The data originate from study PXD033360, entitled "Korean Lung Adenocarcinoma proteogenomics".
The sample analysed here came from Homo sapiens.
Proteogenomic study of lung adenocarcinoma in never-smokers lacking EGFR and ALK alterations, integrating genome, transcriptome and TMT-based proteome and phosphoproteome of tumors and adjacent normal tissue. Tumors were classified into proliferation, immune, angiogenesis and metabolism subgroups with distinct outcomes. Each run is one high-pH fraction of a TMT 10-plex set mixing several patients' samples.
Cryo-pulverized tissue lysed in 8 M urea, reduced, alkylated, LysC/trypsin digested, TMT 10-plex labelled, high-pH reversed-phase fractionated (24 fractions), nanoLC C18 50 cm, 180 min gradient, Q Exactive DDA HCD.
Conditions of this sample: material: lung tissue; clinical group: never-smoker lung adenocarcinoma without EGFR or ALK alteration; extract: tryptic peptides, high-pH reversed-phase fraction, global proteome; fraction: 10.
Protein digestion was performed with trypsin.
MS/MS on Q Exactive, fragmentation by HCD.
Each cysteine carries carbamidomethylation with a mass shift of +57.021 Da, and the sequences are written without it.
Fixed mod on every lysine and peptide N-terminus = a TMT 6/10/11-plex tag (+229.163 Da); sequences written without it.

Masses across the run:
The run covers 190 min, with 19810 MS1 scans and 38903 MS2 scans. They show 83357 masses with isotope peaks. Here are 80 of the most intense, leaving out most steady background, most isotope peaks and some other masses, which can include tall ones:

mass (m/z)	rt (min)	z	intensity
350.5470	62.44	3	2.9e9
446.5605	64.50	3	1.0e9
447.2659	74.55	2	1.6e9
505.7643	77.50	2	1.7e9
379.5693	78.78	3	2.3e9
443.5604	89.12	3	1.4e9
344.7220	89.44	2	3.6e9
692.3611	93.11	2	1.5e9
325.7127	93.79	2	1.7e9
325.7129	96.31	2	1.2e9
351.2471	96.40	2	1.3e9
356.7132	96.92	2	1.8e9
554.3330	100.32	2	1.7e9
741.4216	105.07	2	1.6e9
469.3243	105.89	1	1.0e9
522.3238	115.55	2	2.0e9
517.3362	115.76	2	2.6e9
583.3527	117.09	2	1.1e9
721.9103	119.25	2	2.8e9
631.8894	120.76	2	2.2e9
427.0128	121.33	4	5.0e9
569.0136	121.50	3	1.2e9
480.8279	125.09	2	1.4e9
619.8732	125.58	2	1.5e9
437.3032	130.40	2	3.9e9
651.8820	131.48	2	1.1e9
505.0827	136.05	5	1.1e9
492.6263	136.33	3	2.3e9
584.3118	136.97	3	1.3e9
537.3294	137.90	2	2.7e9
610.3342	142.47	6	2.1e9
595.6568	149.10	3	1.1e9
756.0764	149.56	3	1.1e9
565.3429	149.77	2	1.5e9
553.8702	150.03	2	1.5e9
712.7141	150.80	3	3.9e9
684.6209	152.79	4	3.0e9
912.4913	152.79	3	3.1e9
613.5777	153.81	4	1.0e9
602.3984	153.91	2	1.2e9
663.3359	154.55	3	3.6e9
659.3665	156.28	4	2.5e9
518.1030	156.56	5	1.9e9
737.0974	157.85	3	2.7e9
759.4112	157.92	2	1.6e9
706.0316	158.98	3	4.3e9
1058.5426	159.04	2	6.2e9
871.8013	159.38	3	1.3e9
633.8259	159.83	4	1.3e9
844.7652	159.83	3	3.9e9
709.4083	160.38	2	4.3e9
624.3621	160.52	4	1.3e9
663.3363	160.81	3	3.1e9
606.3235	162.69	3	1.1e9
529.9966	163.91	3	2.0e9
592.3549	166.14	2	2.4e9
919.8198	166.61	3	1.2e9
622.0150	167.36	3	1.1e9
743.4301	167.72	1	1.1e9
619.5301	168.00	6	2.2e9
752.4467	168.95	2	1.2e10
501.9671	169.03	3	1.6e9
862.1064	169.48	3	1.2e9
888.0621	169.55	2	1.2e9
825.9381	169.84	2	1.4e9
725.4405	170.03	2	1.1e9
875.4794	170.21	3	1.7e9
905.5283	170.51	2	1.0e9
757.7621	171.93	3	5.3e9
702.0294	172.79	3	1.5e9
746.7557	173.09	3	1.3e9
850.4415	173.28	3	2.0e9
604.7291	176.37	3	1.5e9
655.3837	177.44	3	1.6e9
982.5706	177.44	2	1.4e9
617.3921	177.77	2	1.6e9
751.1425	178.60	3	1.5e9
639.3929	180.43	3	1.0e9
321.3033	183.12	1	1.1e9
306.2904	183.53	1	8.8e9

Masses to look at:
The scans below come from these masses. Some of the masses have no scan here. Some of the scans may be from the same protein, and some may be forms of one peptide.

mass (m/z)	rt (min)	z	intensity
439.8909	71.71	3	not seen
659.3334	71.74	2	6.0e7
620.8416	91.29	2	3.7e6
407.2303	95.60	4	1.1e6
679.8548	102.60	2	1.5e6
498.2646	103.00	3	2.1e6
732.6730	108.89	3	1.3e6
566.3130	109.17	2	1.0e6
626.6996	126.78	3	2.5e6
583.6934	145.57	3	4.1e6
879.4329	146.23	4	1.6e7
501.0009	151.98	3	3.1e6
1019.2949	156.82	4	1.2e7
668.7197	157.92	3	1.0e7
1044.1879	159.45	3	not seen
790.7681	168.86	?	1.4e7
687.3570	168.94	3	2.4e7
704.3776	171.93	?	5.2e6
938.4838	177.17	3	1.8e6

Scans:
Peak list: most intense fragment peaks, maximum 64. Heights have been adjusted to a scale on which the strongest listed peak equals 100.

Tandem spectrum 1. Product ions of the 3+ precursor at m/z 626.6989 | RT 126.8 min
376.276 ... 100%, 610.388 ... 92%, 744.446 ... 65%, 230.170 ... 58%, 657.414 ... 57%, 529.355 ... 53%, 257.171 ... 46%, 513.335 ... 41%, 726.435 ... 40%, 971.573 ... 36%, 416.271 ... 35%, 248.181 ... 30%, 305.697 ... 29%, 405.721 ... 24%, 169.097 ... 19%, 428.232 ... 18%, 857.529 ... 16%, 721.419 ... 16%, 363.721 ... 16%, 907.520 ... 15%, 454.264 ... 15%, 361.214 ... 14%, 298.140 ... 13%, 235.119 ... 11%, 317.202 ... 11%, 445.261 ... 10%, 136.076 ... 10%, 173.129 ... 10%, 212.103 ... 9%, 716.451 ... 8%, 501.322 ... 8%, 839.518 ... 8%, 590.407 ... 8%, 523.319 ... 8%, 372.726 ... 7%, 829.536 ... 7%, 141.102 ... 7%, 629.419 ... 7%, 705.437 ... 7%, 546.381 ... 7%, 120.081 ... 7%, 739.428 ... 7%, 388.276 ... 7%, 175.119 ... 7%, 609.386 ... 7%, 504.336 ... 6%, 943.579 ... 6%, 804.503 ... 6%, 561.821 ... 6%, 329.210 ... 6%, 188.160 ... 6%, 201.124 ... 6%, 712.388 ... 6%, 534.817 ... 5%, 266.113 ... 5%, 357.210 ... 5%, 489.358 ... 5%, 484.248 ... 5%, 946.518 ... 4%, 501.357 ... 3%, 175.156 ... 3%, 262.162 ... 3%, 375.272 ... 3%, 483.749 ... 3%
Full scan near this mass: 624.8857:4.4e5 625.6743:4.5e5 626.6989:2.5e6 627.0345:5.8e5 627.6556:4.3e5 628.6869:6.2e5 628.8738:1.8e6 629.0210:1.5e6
Possible peptides: {"SVLQSINPAEPHK": "very high"}
Identified fragments: 141.102 [int. PA-CO] | 169.097 [int. PA] | 173.129 [int. SI-CO] | 201.124 [int. SI] | 212.103 [int. NP] | 230.170 [cleaved tag] | 235.119 [int. PH] | 257.171 [y2++] | 298.140 [int. PAE] | 305.697 [y3++] | 317.202 [b1] | 361.214 [y4-H2O++] | 376.276 [y1] | 388.276 [a2] | 416.271 [b2] | 445.261 [y6-H2O++] | 454.264 [y6++] | 501.357 [a3] | 513.335 [y2] | 529.355 [b3] | 610.388 [y3] | 629.419 [a4] | 657.414 [b4] | 716.451 [a5] | 721.419 [y4-H2O] | 726.435 [b5-H2O] | 739.428 [y4] | 744.446 [b5] | 829.536 [a6] | 839.518 [b6-H2O] | 857.529 [b6] | 907.520 [y6] | 943.579 [a7] | 971.573 [b7]

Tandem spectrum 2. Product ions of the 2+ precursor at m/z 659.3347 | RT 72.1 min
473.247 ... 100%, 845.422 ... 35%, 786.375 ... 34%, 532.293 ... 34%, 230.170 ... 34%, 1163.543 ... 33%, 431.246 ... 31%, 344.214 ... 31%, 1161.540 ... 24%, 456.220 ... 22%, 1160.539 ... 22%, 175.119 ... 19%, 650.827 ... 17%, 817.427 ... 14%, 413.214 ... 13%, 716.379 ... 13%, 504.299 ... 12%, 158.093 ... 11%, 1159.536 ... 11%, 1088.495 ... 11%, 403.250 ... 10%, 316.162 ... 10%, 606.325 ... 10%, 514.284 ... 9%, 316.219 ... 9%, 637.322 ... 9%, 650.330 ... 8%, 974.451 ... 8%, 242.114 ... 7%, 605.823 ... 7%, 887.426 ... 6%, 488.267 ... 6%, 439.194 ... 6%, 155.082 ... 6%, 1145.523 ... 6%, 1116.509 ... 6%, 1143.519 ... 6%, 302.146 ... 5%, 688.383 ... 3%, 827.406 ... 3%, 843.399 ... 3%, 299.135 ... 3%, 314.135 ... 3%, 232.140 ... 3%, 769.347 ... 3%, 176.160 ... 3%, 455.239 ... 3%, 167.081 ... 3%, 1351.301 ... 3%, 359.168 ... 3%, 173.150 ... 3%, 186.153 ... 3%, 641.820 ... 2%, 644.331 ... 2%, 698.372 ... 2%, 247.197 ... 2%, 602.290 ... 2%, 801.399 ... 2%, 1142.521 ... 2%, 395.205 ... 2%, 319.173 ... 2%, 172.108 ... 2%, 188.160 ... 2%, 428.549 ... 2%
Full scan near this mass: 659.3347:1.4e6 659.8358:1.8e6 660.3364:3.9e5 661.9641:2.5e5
Possible peptides: {"NSTPSEPGSGR": "very high"}
Identified fragments: 155.082 [int. PG] | 158.093 [y1-NH3] | 175.119 [y1] | 230.170 [cleaved tag] | 232.140 [y2] | 242.114 [int. PGS] | 299.135 [int. PGSG] | 302.146 [y3-NH3] | 314.135 [int. PSE] | 316.219 [a1] | 319.173 [y3] | 344.214 [b1] | 359.168 [y4-NH3] | 403.250 [a2] | 431.246 [b2] | 455.239 [y5-H2O] | 456.220 [y5-NH3] | 473.247 [y5] | 504.299 [a3] | 514.284 [b3-H2O] | 532.293 [b3] | 602.290 [y6] | 650.330 [precursor-H2O++] | 650.827 [precursor-NH3++] | 688.383 [a5] | 698.372 [b5-H2O] | 716.379 [b5] | 769.347 [y8-NH3] | 786.375 [y8] | 817.427 [a6] | 827.406 [b6-H2O] | 845.422 [b6] | 887.426 [y9] | 974.451 [y10]

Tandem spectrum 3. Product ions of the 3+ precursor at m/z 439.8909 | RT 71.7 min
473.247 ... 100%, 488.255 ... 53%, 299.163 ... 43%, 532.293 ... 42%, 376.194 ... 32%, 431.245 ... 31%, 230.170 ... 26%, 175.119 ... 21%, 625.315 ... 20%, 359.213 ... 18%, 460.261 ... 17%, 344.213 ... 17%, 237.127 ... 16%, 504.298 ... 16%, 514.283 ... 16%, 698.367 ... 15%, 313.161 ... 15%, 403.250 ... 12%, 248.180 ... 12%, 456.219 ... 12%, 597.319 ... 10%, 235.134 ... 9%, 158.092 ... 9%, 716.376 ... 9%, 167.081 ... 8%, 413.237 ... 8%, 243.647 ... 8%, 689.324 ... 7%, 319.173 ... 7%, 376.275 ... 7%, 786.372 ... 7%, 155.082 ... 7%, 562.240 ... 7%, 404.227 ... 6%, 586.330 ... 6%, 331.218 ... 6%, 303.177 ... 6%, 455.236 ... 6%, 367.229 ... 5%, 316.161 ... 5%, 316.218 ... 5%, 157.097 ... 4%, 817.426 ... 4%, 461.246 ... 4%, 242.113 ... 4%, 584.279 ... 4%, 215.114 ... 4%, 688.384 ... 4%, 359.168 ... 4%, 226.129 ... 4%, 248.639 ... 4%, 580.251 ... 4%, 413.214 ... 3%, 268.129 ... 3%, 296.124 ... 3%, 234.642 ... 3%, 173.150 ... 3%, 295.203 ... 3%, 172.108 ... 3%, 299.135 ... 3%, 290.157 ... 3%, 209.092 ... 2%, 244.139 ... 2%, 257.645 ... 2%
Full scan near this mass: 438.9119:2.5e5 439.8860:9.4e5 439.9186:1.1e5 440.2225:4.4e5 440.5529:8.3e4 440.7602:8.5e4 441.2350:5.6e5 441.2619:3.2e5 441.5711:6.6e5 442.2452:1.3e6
Same neutral mass as scan 2, at another charge and at about the same time. Recurring here: that scan's b1, b2, b3, b5, y1, y3, y5 and y8.
Possible peptides: {"NSTPSEPGSGR": "very high"}
Identified fragments: 155.082 [int. PG] | 158.092 [y1-NH3] | 175.119 [y1] | 215.114 [y2-NH3] | 230.170 [cleaved tag] | 237.127 [y5++] | 242.113 [int. PGS] | 299.135 [int. PGSG] | 316.218 [a1] | 319.173 [y3] | 344.213 [b1] | 359.168 [y4-NH3] | 376.194 [y4] | 403.250 [a2] | 413.237 [b2-H2O] | 431.245 [b2] | 455.236 [y5-H2O] | 456.219 [y5-NH3] | 473.247 [y5] | 504.298 [a3] | 514.283 [b3-H2O] | 532.293 [b3] | 584.279 [y6-H2O] | 688.384 [a5] | 689.324 [y7] | 698.367 [b5-H2O] | 716.376 [b5] | 786.372 [y8]

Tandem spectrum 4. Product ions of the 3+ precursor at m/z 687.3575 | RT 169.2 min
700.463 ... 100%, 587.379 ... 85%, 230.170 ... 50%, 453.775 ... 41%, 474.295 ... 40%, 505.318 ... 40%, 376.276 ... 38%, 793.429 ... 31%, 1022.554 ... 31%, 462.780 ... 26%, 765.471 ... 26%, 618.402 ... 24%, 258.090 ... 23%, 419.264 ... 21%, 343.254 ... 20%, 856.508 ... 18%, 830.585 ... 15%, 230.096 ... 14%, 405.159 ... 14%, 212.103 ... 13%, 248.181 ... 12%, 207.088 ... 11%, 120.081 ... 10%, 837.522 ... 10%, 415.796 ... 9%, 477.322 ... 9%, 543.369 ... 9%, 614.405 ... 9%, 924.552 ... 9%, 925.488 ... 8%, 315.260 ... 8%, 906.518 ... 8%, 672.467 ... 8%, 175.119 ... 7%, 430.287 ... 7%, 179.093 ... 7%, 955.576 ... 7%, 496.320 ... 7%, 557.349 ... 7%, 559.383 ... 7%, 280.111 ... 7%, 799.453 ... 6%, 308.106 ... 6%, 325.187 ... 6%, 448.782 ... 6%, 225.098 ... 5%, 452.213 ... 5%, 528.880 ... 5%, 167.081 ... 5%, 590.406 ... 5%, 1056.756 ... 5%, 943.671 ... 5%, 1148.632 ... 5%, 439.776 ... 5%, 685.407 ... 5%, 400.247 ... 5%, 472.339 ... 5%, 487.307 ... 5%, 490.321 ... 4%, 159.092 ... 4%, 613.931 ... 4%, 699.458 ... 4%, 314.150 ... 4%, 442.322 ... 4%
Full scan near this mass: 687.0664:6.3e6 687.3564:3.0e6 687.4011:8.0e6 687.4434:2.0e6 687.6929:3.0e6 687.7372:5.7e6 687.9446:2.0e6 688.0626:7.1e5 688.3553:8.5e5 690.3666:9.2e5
Possible peptides: no confident match
Seems to contain ions of: LMLLHSLPCFIEK (3+), giving 376.276 [y1] | 474.295 [b2] | 505.318 [y2] | 587.379 [b3] | 618.402 [y3] | 700.463 [b4] | 765.471 [y4] | 837.522 [b5] | 924.552 [b6] | 1022.554 [y6]

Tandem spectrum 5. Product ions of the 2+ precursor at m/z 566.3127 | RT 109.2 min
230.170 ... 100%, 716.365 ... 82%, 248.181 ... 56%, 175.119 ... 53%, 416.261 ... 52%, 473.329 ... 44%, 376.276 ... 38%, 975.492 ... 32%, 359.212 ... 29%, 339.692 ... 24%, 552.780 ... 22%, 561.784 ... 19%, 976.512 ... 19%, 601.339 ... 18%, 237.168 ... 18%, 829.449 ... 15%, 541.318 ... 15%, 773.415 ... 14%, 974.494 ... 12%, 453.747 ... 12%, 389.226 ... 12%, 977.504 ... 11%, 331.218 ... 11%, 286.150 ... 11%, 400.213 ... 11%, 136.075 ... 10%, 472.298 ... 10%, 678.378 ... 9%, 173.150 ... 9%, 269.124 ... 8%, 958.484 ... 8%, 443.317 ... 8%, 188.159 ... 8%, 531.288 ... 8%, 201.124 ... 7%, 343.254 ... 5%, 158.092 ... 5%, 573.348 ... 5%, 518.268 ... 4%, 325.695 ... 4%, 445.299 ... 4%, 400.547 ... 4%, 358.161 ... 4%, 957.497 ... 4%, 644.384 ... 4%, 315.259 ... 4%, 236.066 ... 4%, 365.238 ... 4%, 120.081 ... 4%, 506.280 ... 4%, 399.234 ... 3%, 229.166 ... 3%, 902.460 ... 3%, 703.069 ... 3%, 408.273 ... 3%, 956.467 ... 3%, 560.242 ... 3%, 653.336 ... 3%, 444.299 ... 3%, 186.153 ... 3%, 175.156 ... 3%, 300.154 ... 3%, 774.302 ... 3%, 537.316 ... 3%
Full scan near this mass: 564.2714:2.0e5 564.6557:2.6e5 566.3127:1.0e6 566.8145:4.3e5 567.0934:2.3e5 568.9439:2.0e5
Possible peptides: {"EIEDLQR": "very high"}
Identified fragments: 158.092 [y1-NH3] | 175.119 [y1] | 230.170 [cleaved tag] | 286.150 [y2-NH3] | 331.218 [a1] | 358.161 [int. IED] | 359.212 [b1] | 399.234 [y3-NH3] | 416.261 [y3] | 444.299 [a2] | 472.298 [b2] | 531.288 [y4] | 573.348 [a3] | 601.339 [b3] | 716.365 [b4] | 773.415 [y6] | 829.449 [b5]

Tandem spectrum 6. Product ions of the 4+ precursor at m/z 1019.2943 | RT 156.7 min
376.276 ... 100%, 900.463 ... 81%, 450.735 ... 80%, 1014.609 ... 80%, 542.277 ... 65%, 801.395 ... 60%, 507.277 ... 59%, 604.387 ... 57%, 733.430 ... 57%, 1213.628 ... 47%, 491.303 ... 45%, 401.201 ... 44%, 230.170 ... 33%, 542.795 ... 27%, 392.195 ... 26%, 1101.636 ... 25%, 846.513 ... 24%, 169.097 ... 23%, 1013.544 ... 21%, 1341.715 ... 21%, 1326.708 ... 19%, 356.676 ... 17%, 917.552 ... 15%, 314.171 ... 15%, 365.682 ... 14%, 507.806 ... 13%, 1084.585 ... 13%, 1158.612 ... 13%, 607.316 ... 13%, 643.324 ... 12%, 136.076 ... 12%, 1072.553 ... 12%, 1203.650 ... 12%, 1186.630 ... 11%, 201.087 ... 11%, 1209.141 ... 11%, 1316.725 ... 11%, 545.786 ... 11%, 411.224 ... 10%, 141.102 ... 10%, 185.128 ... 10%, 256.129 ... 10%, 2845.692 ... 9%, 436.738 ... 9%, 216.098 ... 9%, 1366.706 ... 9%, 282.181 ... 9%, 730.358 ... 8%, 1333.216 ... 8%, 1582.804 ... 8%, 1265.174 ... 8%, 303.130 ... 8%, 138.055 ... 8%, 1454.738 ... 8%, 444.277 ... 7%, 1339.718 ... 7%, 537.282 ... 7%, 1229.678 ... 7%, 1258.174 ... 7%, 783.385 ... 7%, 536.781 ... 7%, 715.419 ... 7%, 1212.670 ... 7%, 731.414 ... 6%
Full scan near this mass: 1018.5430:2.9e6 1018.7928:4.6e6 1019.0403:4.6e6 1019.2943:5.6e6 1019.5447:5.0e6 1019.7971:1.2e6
Possible peptides: {"NM[Oxidation]DTSAVLAEIPAGPGREPVQTLYSQSPALELDK as its M+2 isotope": "moderate", "NMDTSAVLAEIPAGP[Oxidation]GREPVQTLYSQSPALELDK as its M+2 isotope": "very low"}
The peaks do not settle the modification site.
Identified fragments under the best match: 136.076 [imm Y] | 230.170 [cleaved tag] | 256.129 [int. SPA] | 282.181 [int. IPA] | 303.130 [int. SQS] | 314.171 [int. LAE] | 376.276 [y1] | 411.224 [int. AEIP] | 491.303 [y2] | 507.806 [y7++] | 537.282 [int. PGREP] | 542.277 [b3-CH4SO] | 604.387 [y3] | 643.324 [b4-CH4SO] | 715.419 [y4-H2O] | 730.358 [b5-CH4SO] | 733.430 [y4] | 801.395 [b6-CH4SO] | 846.513 [y5] | 900.463 [b7-CH4SO] | 917.552 [y6] | 1013.544 [b8-CH4SO] | 1014.609 [y7] | 1084.585 [b9-CH4SO] | 1101.636 [y8] | 1212.670 [y9-NH3] | 1213.628 [b10-CH4SO] | 1316.725 [y10] | 1326.708 [b11-CH4SO] | 1333.216 [y23-NH3++] | 1341.715 [y23++]

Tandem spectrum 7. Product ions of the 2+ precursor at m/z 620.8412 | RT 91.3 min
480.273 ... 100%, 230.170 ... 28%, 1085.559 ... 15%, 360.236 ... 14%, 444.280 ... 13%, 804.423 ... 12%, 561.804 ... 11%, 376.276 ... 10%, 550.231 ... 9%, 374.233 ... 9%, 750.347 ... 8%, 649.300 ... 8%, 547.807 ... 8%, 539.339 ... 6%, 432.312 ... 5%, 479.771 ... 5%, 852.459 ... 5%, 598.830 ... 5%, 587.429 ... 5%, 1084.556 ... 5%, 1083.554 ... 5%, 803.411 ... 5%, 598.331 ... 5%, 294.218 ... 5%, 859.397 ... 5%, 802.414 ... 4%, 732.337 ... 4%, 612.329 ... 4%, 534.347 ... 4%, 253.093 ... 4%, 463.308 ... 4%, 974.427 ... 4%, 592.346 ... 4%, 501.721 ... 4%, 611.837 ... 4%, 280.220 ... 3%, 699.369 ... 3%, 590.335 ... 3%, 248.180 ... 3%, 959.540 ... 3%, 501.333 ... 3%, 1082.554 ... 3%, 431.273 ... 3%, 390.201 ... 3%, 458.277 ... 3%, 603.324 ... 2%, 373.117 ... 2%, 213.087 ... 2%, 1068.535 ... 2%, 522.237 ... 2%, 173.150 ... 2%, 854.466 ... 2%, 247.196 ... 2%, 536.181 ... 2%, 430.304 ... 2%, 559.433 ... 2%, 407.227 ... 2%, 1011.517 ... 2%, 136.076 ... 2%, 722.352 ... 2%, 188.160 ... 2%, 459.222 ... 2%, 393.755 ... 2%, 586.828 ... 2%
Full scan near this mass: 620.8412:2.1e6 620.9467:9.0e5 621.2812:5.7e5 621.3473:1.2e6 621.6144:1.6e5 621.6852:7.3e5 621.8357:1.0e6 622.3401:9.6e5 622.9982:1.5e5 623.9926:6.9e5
Possible peptides: unassigned

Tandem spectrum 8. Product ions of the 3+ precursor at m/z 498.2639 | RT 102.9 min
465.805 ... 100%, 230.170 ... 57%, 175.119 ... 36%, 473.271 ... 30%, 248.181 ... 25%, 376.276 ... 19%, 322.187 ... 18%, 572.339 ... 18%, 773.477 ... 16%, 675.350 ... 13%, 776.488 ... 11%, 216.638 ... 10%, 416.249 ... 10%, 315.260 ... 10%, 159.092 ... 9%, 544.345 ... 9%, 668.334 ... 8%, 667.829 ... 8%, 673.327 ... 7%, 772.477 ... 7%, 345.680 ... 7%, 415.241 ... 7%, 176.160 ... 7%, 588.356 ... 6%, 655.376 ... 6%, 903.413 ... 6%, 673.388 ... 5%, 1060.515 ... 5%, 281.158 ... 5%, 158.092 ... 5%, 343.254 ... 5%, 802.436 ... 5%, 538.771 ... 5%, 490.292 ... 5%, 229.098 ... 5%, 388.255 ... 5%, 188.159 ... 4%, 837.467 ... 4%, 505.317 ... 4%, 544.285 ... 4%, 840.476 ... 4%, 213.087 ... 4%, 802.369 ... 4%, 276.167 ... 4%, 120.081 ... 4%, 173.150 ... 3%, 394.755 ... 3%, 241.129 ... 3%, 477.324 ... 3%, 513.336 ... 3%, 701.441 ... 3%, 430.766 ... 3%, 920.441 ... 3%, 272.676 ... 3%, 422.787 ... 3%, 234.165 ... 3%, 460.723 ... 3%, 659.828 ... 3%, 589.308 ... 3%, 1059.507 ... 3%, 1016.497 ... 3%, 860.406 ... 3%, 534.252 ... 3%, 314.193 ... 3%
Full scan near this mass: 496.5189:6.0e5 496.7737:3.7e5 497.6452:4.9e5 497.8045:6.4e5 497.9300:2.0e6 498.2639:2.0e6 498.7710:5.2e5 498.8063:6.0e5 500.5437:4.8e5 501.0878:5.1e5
Possible peptides: {"WGVTEEETRR as its M+1 isotope": "very high"}
Identified fragments: 158.092 [y1-NH3] | 159.092 [imm W] | 175.119 [y1] | 216.638 [y3++] | 230.170 [cleaved tag] | 281.158 [y4++] | 314.193 [y2-NH3] | 345.680 [y5++] | 388.255 [a1] | 415.241 [y3-NH3] | 416.249 [b1] | 460.723 [y7++] | 473.271 [b2] | 538.771 [y9++] | 544.285 [y4-NH3] | 544.345 [a3] | 572.339 [b3] | 655.376 [b4-H2O] | 673.327 [y5-NH3] | 673.388 [b4] | 802.369 [y6-NH3] | 802.436 [b5] | 903.413 [y7-NH3] | 920.441 [y7] | 1059.507 [y9-NH3] | 1060.515 [b7]

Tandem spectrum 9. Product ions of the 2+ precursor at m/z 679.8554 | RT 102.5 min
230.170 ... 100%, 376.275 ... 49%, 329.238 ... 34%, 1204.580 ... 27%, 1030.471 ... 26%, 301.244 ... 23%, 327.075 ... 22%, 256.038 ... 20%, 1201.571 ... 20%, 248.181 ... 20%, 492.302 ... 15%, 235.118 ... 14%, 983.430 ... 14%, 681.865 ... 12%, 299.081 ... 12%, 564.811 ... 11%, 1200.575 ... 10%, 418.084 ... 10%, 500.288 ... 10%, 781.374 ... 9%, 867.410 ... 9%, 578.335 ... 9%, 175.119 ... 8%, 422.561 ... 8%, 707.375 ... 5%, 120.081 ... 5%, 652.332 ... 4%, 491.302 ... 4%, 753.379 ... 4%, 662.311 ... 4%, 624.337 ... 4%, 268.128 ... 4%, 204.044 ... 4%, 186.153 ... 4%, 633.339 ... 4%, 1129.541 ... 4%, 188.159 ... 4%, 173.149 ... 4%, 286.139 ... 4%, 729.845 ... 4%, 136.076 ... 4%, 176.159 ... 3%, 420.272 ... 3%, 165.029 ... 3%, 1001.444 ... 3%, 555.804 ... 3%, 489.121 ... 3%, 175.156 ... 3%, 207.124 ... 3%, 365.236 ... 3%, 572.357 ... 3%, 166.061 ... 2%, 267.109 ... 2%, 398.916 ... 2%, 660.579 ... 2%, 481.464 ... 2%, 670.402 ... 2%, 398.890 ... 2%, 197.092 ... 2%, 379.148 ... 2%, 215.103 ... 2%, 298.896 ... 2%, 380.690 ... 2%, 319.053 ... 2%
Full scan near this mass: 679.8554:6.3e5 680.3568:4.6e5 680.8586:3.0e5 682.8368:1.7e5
Possible peptides: {"VYCESDK": "very high"}
Identified fragments: 136.076 [imm Y] | 230.170 [cleaved tag] | 301.244 [a1] | 329.238 [b1] | 376.275 [y1] | 491.302 [y2] | 492.302 [b2] | 578.335 [y3] | 624.337 [a3] | 652.332 [b3] | 707.375 [y4] | 753.379 [a4] | 781.374 [b4] | 867.410 [y5] | 983.430 [b6] | 1030.471 [y6]

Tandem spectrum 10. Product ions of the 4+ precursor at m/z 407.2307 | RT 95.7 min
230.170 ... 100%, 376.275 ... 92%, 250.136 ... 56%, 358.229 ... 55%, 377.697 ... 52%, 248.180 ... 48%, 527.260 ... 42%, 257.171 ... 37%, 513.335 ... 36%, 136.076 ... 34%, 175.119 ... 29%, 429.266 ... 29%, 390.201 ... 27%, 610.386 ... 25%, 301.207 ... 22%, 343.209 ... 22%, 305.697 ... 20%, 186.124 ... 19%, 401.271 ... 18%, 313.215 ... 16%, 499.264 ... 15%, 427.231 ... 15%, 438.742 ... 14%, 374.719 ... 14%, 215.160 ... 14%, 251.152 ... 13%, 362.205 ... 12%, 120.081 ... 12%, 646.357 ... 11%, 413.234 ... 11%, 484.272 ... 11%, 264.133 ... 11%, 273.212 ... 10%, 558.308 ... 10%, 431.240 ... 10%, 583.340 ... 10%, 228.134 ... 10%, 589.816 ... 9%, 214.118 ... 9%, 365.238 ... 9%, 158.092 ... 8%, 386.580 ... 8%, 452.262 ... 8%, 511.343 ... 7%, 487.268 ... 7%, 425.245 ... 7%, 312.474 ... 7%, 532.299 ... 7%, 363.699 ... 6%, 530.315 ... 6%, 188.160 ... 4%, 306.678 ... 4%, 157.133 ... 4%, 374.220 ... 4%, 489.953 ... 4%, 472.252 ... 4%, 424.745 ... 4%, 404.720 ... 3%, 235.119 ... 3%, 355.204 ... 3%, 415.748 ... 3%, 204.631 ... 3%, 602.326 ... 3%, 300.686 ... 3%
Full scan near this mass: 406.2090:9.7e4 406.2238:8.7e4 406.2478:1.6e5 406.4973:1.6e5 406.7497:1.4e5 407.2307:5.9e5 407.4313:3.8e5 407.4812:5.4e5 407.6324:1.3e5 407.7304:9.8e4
Possible peptides: {"CHINVYPHK": "very high"}
Identified fragments: 136.076 [imm Y] | 230.170 [cleaved tag] | 257.171 [y2++] | 264.133 [b2++] | 305.697 [y3++] | 362.205 [a1] | 376.275 [y1] | 377.697 [b4++] | 390.201 [b1] | 427.231 [b5++] | 499.264 [a2] | 513.335 [y2] | 527.260 [b2] | 610.386 [y3]

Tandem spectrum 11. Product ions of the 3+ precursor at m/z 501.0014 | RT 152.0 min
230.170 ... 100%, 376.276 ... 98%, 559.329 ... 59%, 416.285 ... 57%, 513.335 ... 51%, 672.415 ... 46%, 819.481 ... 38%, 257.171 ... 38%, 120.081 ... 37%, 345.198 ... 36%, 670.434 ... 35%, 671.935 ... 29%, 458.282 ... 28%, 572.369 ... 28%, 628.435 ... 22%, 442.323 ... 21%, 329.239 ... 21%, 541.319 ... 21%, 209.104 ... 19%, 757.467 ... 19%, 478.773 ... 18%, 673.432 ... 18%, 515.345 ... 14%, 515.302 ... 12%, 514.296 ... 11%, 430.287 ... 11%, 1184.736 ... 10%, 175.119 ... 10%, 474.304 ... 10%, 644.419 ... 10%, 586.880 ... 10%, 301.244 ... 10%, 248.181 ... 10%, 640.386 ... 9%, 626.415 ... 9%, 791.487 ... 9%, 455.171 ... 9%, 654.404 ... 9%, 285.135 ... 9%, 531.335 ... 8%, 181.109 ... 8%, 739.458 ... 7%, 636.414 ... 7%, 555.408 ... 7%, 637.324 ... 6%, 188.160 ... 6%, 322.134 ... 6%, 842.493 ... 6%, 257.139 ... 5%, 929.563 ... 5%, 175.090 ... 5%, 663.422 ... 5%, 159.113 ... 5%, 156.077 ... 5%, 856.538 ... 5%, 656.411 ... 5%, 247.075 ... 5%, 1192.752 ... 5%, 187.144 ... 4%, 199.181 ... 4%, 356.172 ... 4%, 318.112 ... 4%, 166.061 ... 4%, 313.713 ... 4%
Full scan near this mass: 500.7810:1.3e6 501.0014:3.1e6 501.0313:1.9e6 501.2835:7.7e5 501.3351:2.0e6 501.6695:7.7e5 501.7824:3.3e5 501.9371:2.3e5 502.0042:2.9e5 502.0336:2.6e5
Possible peptides: {"VLIDSVLRK": "very high"}
Identified fragments: 230.170 [cleaved tag] | 301.244 [a1] | 329.239 [b1] | 376.276 [y1] | 416.285 [y5++] | 442.323 [b2] | 555.408 [b3] | 586.880 [y8++] | 628.435 [y3-NH3] | 670.434 [b4] | 739.458 [b5-H2O] | 757.467 [b5] | 856.538 [b6] | 929.563 [y6-NH3]
Another precursor seems to contribute: DITLFHAMDTLHK (4+), giving 458.282 [b2] | 513.335 [y2] | 559.329 [b3] | 626.415 [y3] | 672.415 [b4] | 819.481 [b5] | 842.493 [y5]

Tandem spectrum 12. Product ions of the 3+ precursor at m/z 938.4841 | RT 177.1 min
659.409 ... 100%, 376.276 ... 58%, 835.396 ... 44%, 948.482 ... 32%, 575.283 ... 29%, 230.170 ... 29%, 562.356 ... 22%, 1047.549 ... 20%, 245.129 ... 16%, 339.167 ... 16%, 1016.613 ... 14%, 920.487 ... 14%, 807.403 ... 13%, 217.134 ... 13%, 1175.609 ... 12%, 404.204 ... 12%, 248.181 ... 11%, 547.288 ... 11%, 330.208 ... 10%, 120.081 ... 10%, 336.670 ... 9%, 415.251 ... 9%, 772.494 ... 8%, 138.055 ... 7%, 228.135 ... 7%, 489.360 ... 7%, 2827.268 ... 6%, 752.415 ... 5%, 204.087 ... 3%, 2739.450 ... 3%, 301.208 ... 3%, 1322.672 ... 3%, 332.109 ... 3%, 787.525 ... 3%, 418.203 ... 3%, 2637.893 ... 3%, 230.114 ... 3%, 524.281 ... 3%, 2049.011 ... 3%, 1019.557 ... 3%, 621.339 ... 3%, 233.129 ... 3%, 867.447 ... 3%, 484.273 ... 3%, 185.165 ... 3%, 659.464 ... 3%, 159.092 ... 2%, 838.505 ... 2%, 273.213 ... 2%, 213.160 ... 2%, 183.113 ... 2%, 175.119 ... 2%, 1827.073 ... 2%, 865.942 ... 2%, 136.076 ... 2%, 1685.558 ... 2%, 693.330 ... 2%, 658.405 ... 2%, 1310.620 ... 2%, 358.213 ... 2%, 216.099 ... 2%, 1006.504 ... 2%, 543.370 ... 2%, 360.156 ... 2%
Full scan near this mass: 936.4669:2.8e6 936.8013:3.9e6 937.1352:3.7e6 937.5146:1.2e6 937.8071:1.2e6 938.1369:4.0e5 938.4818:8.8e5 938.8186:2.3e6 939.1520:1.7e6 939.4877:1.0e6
Possible peptides: {"ANCPYIVQFGSTDDPFLPWK": "very high"}
Identified fragments: 120.081 [imm F] | 136.076 [imm Y] | 159.092 [imm W] | 185.165 [int. IV-CO] | 213.160 [int. IV] | 217.134 [int. PF-CO] | 228.135 [int. VQ] | 230.170 [cleaved tag] | 245.129 [int. PF] | 273.213 [a1] | 301.208 [b1] | 330.208 [y3++] | 332.109 [int. TDD] | 358.213 [int. PFL] | 360.156 [int. DPF] | 376.276 [y1] | 415.251 [b2] | 547.288 [a3] | 562.356 [y2] | 575.283 [b3] | 659.409 [y3] | 772.494 [y4] | 807.403 [a5] | 835.396 [b5] | 920.487 [a6] | 948.482 [b6] | 1016.613 [y6] | 1019.557 [a7] | 1047.549 [b7] | 1175.609 [b8] | 1322.672 [b9]

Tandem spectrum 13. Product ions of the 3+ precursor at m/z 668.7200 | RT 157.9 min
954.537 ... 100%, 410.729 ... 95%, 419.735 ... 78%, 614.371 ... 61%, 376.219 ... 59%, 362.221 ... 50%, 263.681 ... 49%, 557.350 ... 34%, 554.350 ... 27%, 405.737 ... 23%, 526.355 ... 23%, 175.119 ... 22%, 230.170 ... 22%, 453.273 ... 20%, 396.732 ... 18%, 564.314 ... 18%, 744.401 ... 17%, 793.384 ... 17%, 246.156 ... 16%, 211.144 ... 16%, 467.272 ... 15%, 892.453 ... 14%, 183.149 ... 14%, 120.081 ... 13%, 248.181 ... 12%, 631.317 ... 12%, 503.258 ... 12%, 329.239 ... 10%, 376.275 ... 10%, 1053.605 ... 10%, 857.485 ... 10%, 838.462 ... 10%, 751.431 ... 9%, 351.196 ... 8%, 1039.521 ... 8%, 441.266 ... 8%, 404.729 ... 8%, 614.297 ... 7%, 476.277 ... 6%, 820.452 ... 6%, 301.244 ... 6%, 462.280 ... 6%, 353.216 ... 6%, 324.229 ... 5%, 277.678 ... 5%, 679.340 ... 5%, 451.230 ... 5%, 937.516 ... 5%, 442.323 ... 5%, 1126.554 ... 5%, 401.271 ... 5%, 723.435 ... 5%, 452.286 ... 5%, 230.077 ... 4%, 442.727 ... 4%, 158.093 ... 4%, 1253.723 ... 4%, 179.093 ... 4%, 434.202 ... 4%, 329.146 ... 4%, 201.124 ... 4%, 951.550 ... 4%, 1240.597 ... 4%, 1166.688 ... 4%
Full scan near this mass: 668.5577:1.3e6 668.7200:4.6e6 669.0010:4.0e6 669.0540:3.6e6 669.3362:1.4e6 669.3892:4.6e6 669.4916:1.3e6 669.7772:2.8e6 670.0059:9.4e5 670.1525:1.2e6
Possible peptides: {"VIDGHSLVPLLQGAEAR": "very high"}
Identified fragments: 158.093 [y1-NH3] | 175.119 [y1] | 183.149 [int. PL-CO] | 201.124 [int. SL] | 211.144 [int. PL] | 230.170 [cleaved tag] | 246.156 [y2] | 301.244 [a1] | 324.229 [int. PLL] | 329.146 [int. GAEA] | 329.239 [b1] | 376.219 [b5++] | 410.729 [b6-H2O++] | 419.735 [b6++] | 442.323 [b2] | 452.286 [int. PLLQ] | 467.272 [b7-H2O++] | 476.277 [b7++] | 503.258 [y5] | 557.350 [b3] | 614.371 [b4] | 631.317 [y6] | 723.435 [a5] | 744.401 [y7] | 751.431 [b5] | 820.452 [b6-H2O] | 838.462 [b6] | 857.485 [y8] | 937.516 [y9-NH3] | 951.550 [b7] | 954.537 [y9] | 1053.605 [y10] | 1166.688 [y11] | 1253.723 [y12]

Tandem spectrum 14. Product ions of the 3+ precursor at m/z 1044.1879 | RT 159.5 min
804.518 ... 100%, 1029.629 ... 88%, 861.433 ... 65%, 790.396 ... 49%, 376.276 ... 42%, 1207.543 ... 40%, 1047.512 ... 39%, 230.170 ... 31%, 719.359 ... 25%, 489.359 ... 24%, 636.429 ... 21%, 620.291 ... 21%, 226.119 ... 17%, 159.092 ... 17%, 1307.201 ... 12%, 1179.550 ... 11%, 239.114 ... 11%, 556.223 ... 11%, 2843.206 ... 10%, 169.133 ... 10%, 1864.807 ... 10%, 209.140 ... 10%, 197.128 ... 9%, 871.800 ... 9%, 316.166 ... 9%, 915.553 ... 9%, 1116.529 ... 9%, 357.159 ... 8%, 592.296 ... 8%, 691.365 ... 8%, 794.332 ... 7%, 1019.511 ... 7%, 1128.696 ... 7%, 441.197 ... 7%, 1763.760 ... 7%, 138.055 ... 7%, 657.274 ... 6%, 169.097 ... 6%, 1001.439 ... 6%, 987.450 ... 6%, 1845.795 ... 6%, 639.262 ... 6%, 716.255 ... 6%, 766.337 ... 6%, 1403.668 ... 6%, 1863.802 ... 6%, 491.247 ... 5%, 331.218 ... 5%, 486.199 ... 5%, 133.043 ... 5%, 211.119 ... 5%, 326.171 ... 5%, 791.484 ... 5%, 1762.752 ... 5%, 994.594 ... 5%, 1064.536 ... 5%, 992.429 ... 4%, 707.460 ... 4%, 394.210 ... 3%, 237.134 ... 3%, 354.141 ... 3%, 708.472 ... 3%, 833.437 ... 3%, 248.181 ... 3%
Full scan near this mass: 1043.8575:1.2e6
Possible peptides: {"TCEVAAWCPVEDDTHVPQPAFLK as its M+2 isotope": "very high"}
Identified fragments: 133.043 [imm C(cam)] | 159.092 [imm W] | 169.097 [int. PA] | 169.133 [int. PV-CO] | 197.128 [int. PV] | 209.140 [int. HV-CO] | 211.119 [int. TH-CO] | 226.119 [int. PQ] | 230.170 [cleaved tag] | 237.134 [int. HV] | 239.114 [int. TH] | 316.166 [int. PAF] | 326.171 [int. PVE] | 331.218 [b1] | 354.141 [int. DTH] | 357.159 [int. CPV] | 376.276 [y1] | 394.210 [int. PQPA] | 441.197 [int. PVED] | 486.199 [int. CPVE] | 489.359 [y2] | 491.247 [b2] | 556.223 [int. PVEDD] | 592.296 [a3] | 620.291 [b3] | 636.429 [y3] | 657.274 [int. PVEDDT] | 691.365 [a4] | 707.460 [y4] | 719.359 [b4] | 790.396 [b5] | 804.518 [y5] | 833.437 [a6] | 861.433 [b6] | 915.553 [y6-NH3] | 1019.511 [a7] | 1029.629 [y7] | 1047.512 [b7] | 1128.696 [y8] | 1179.550 [a8] | 1207.543 [b8] | 1403.668 [b10] | 1762.752 [b13] | 1763.760 [b13 iso1] | 1845.795 [b14-H2O] | 1863.802 [b14] | 1864.807 [b14 iso1]

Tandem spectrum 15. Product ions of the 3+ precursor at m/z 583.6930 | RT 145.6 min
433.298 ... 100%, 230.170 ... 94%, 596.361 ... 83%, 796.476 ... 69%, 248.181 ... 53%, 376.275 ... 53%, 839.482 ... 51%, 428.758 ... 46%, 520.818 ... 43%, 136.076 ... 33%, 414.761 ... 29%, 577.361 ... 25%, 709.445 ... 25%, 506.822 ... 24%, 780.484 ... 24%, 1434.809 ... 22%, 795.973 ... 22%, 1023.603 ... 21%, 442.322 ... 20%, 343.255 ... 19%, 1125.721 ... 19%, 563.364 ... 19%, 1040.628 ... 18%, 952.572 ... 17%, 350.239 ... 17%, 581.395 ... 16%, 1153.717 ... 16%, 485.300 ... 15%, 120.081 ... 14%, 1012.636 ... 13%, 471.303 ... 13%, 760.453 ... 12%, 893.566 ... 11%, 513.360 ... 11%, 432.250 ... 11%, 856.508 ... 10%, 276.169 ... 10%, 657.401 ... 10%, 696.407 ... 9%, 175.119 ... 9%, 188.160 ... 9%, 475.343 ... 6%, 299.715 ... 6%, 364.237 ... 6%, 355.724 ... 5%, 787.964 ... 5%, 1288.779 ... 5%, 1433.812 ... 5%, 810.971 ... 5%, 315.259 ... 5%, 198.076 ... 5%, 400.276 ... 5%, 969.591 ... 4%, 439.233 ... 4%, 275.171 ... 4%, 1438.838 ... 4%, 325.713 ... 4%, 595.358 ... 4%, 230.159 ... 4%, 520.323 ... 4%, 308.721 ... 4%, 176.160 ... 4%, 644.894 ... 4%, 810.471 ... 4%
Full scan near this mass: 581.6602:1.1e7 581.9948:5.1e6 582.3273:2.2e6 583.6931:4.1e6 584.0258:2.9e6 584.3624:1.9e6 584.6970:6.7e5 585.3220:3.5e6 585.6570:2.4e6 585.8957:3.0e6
Possible peptides: {"LVREELALYGK": "very high"}
Identified fragments: 136.076 [imm Y] | 230.170 [cleaved tag] | 299.715 [b3++] | 315.259 [a1] | 343.255 [b1] | 355.724 [b4-NH3++] | 364.237 [b4++] | 376.275 [y1] | 428.758 [b5++] | 433.298 [y2] | 442.322 [b2] | 485.300 [b6++] | 520.818 [b7++] | 577.361 [b8++] | 581.395 [b3-NH3] | 596.361 [y3] | 709.445 [y4] | 780.484 [y5] | 839.482 [b5-NH3] | 856.508 [b5] | 893.566 [y6] | 952.572 [b6-NH3] | 969.591 [b6] | 1012.636 [a7] | 1023.603 [b7-NH3] | 1040.628 [b7] | 1125.721 [a8] | 1153.717 [b8]

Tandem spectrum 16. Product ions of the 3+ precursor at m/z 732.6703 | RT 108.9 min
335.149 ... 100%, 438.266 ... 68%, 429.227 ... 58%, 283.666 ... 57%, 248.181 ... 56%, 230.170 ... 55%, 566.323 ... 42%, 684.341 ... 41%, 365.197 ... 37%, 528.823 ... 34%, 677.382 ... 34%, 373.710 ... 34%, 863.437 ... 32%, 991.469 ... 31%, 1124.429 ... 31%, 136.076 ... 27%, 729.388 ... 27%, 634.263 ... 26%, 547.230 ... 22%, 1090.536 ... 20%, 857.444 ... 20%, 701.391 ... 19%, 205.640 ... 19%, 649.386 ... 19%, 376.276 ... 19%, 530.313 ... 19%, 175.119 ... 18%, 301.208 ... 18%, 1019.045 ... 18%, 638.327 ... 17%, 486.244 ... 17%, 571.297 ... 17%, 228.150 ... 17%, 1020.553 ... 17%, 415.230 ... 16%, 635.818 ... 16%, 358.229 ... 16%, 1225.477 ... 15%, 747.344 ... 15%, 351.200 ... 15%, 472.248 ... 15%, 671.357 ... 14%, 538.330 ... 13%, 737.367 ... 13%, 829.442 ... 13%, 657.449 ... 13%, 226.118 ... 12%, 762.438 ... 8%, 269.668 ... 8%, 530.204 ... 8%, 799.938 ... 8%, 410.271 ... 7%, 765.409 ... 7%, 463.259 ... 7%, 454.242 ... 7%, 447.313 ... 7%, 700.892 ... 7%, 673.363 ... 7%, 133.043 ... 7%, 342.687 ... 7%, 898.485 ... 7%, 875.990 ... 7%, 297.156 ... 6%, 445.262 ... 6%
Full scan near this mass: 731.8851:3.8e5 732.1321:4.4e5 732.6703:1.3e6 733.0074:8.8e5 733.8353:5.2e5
Possible peptides: {"AHQYQITGCCLSPDCR as its M+1 isotope": "very high"}
Identified fragments: 133.043 [imm C(cam)] | 136.076 [imm Y] | 175.119 [y1] | 230.170 [cleaved tag] | 283.666 [b3++] | 301.208 [b1] | 335.149 [y2] | 365.197 [b4++] | 410.271 [a2] | 429.227 [b5++] | 438.266 [b2] | 530.204 [y4-NH3] | 538.330 [a3] | 547.230 [y4] | 566.323 [b3] | 634.263 [y5] | 635.818 [b9-H2O++] | 701.391 [a4] | 729.388 [b4] | 747.344 [y6] | 857.444 [b5] | 1124.429 [y9] | 1225.477 [y10]

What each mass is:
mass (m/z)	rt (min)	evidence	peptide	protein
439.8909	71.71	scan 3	NSTPSEPGSGR	HDGF
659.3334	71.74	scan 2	NSTPSEPGSGR	HDGF
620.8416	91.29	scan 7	not assigned	-
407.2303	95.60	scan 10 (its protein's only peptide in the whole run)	CHINVYPHK	ZCCHC24 (rests on one peptide)
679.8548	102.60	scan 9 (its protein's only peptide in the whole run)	VYCESDK	BPTF (rests on one peptide)
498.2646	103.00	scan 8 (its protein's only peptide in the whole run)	WGVTEEETRR as its M+1 isotope	TEP1 (rests on one peptide)
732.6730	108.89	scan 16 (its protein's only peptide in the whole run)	AHQYQITGCCLSPDCR as its M+1 isotope	TEP1 (rests on one peptide)
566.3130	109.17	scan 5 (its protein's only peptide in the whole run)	EIEDLQR	MYO10 (rests on one peptide)
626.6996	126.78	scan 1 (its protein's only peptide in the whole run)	SVLQSINPAEPHK	SEMA7A (rests on one peptide)
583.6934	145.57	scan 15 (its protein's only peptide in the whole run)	LVREELALYGK	TEP1 (rests on one peptide)
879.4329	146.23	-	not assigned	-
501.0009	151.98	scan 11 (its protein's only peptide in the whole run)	VLIDSVLRK	DHX29 (rests on one peptide)
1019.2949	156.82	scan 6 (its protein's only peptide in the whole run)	NM[Oxidation]DTSAVLAEIPAGPGREPVQTLYSQSPALELDK as its M+2 isotope (site uncertain)	NRBP1 (rests on one peptide)
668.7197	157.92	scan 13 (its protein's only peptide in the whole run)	VIDGHSLVPLLQGAEAR	ARSD (rests on one peptide)
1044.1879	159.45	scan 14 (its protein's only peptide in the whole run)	TCEVAAWCPVEDDTHVPQPAFLK as its M+2 isotope	P2RX4 (rests on one peptide)
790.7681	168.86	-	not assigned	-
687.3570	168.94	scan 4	not assigned	-
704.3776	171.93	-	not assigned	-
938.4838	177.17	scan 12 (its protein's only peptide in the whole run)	ANCPYIVQFGSTDDPFLPWK	RBBP9 (rests on one peptide)

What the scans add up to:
- Scans 8, 15 and 16: 3 peptides of Telomerase protein component 1 (TEP1, Q99973). These scans cover residues 943-952, 1329-1339 and 1757-1772 of its 2627 residues.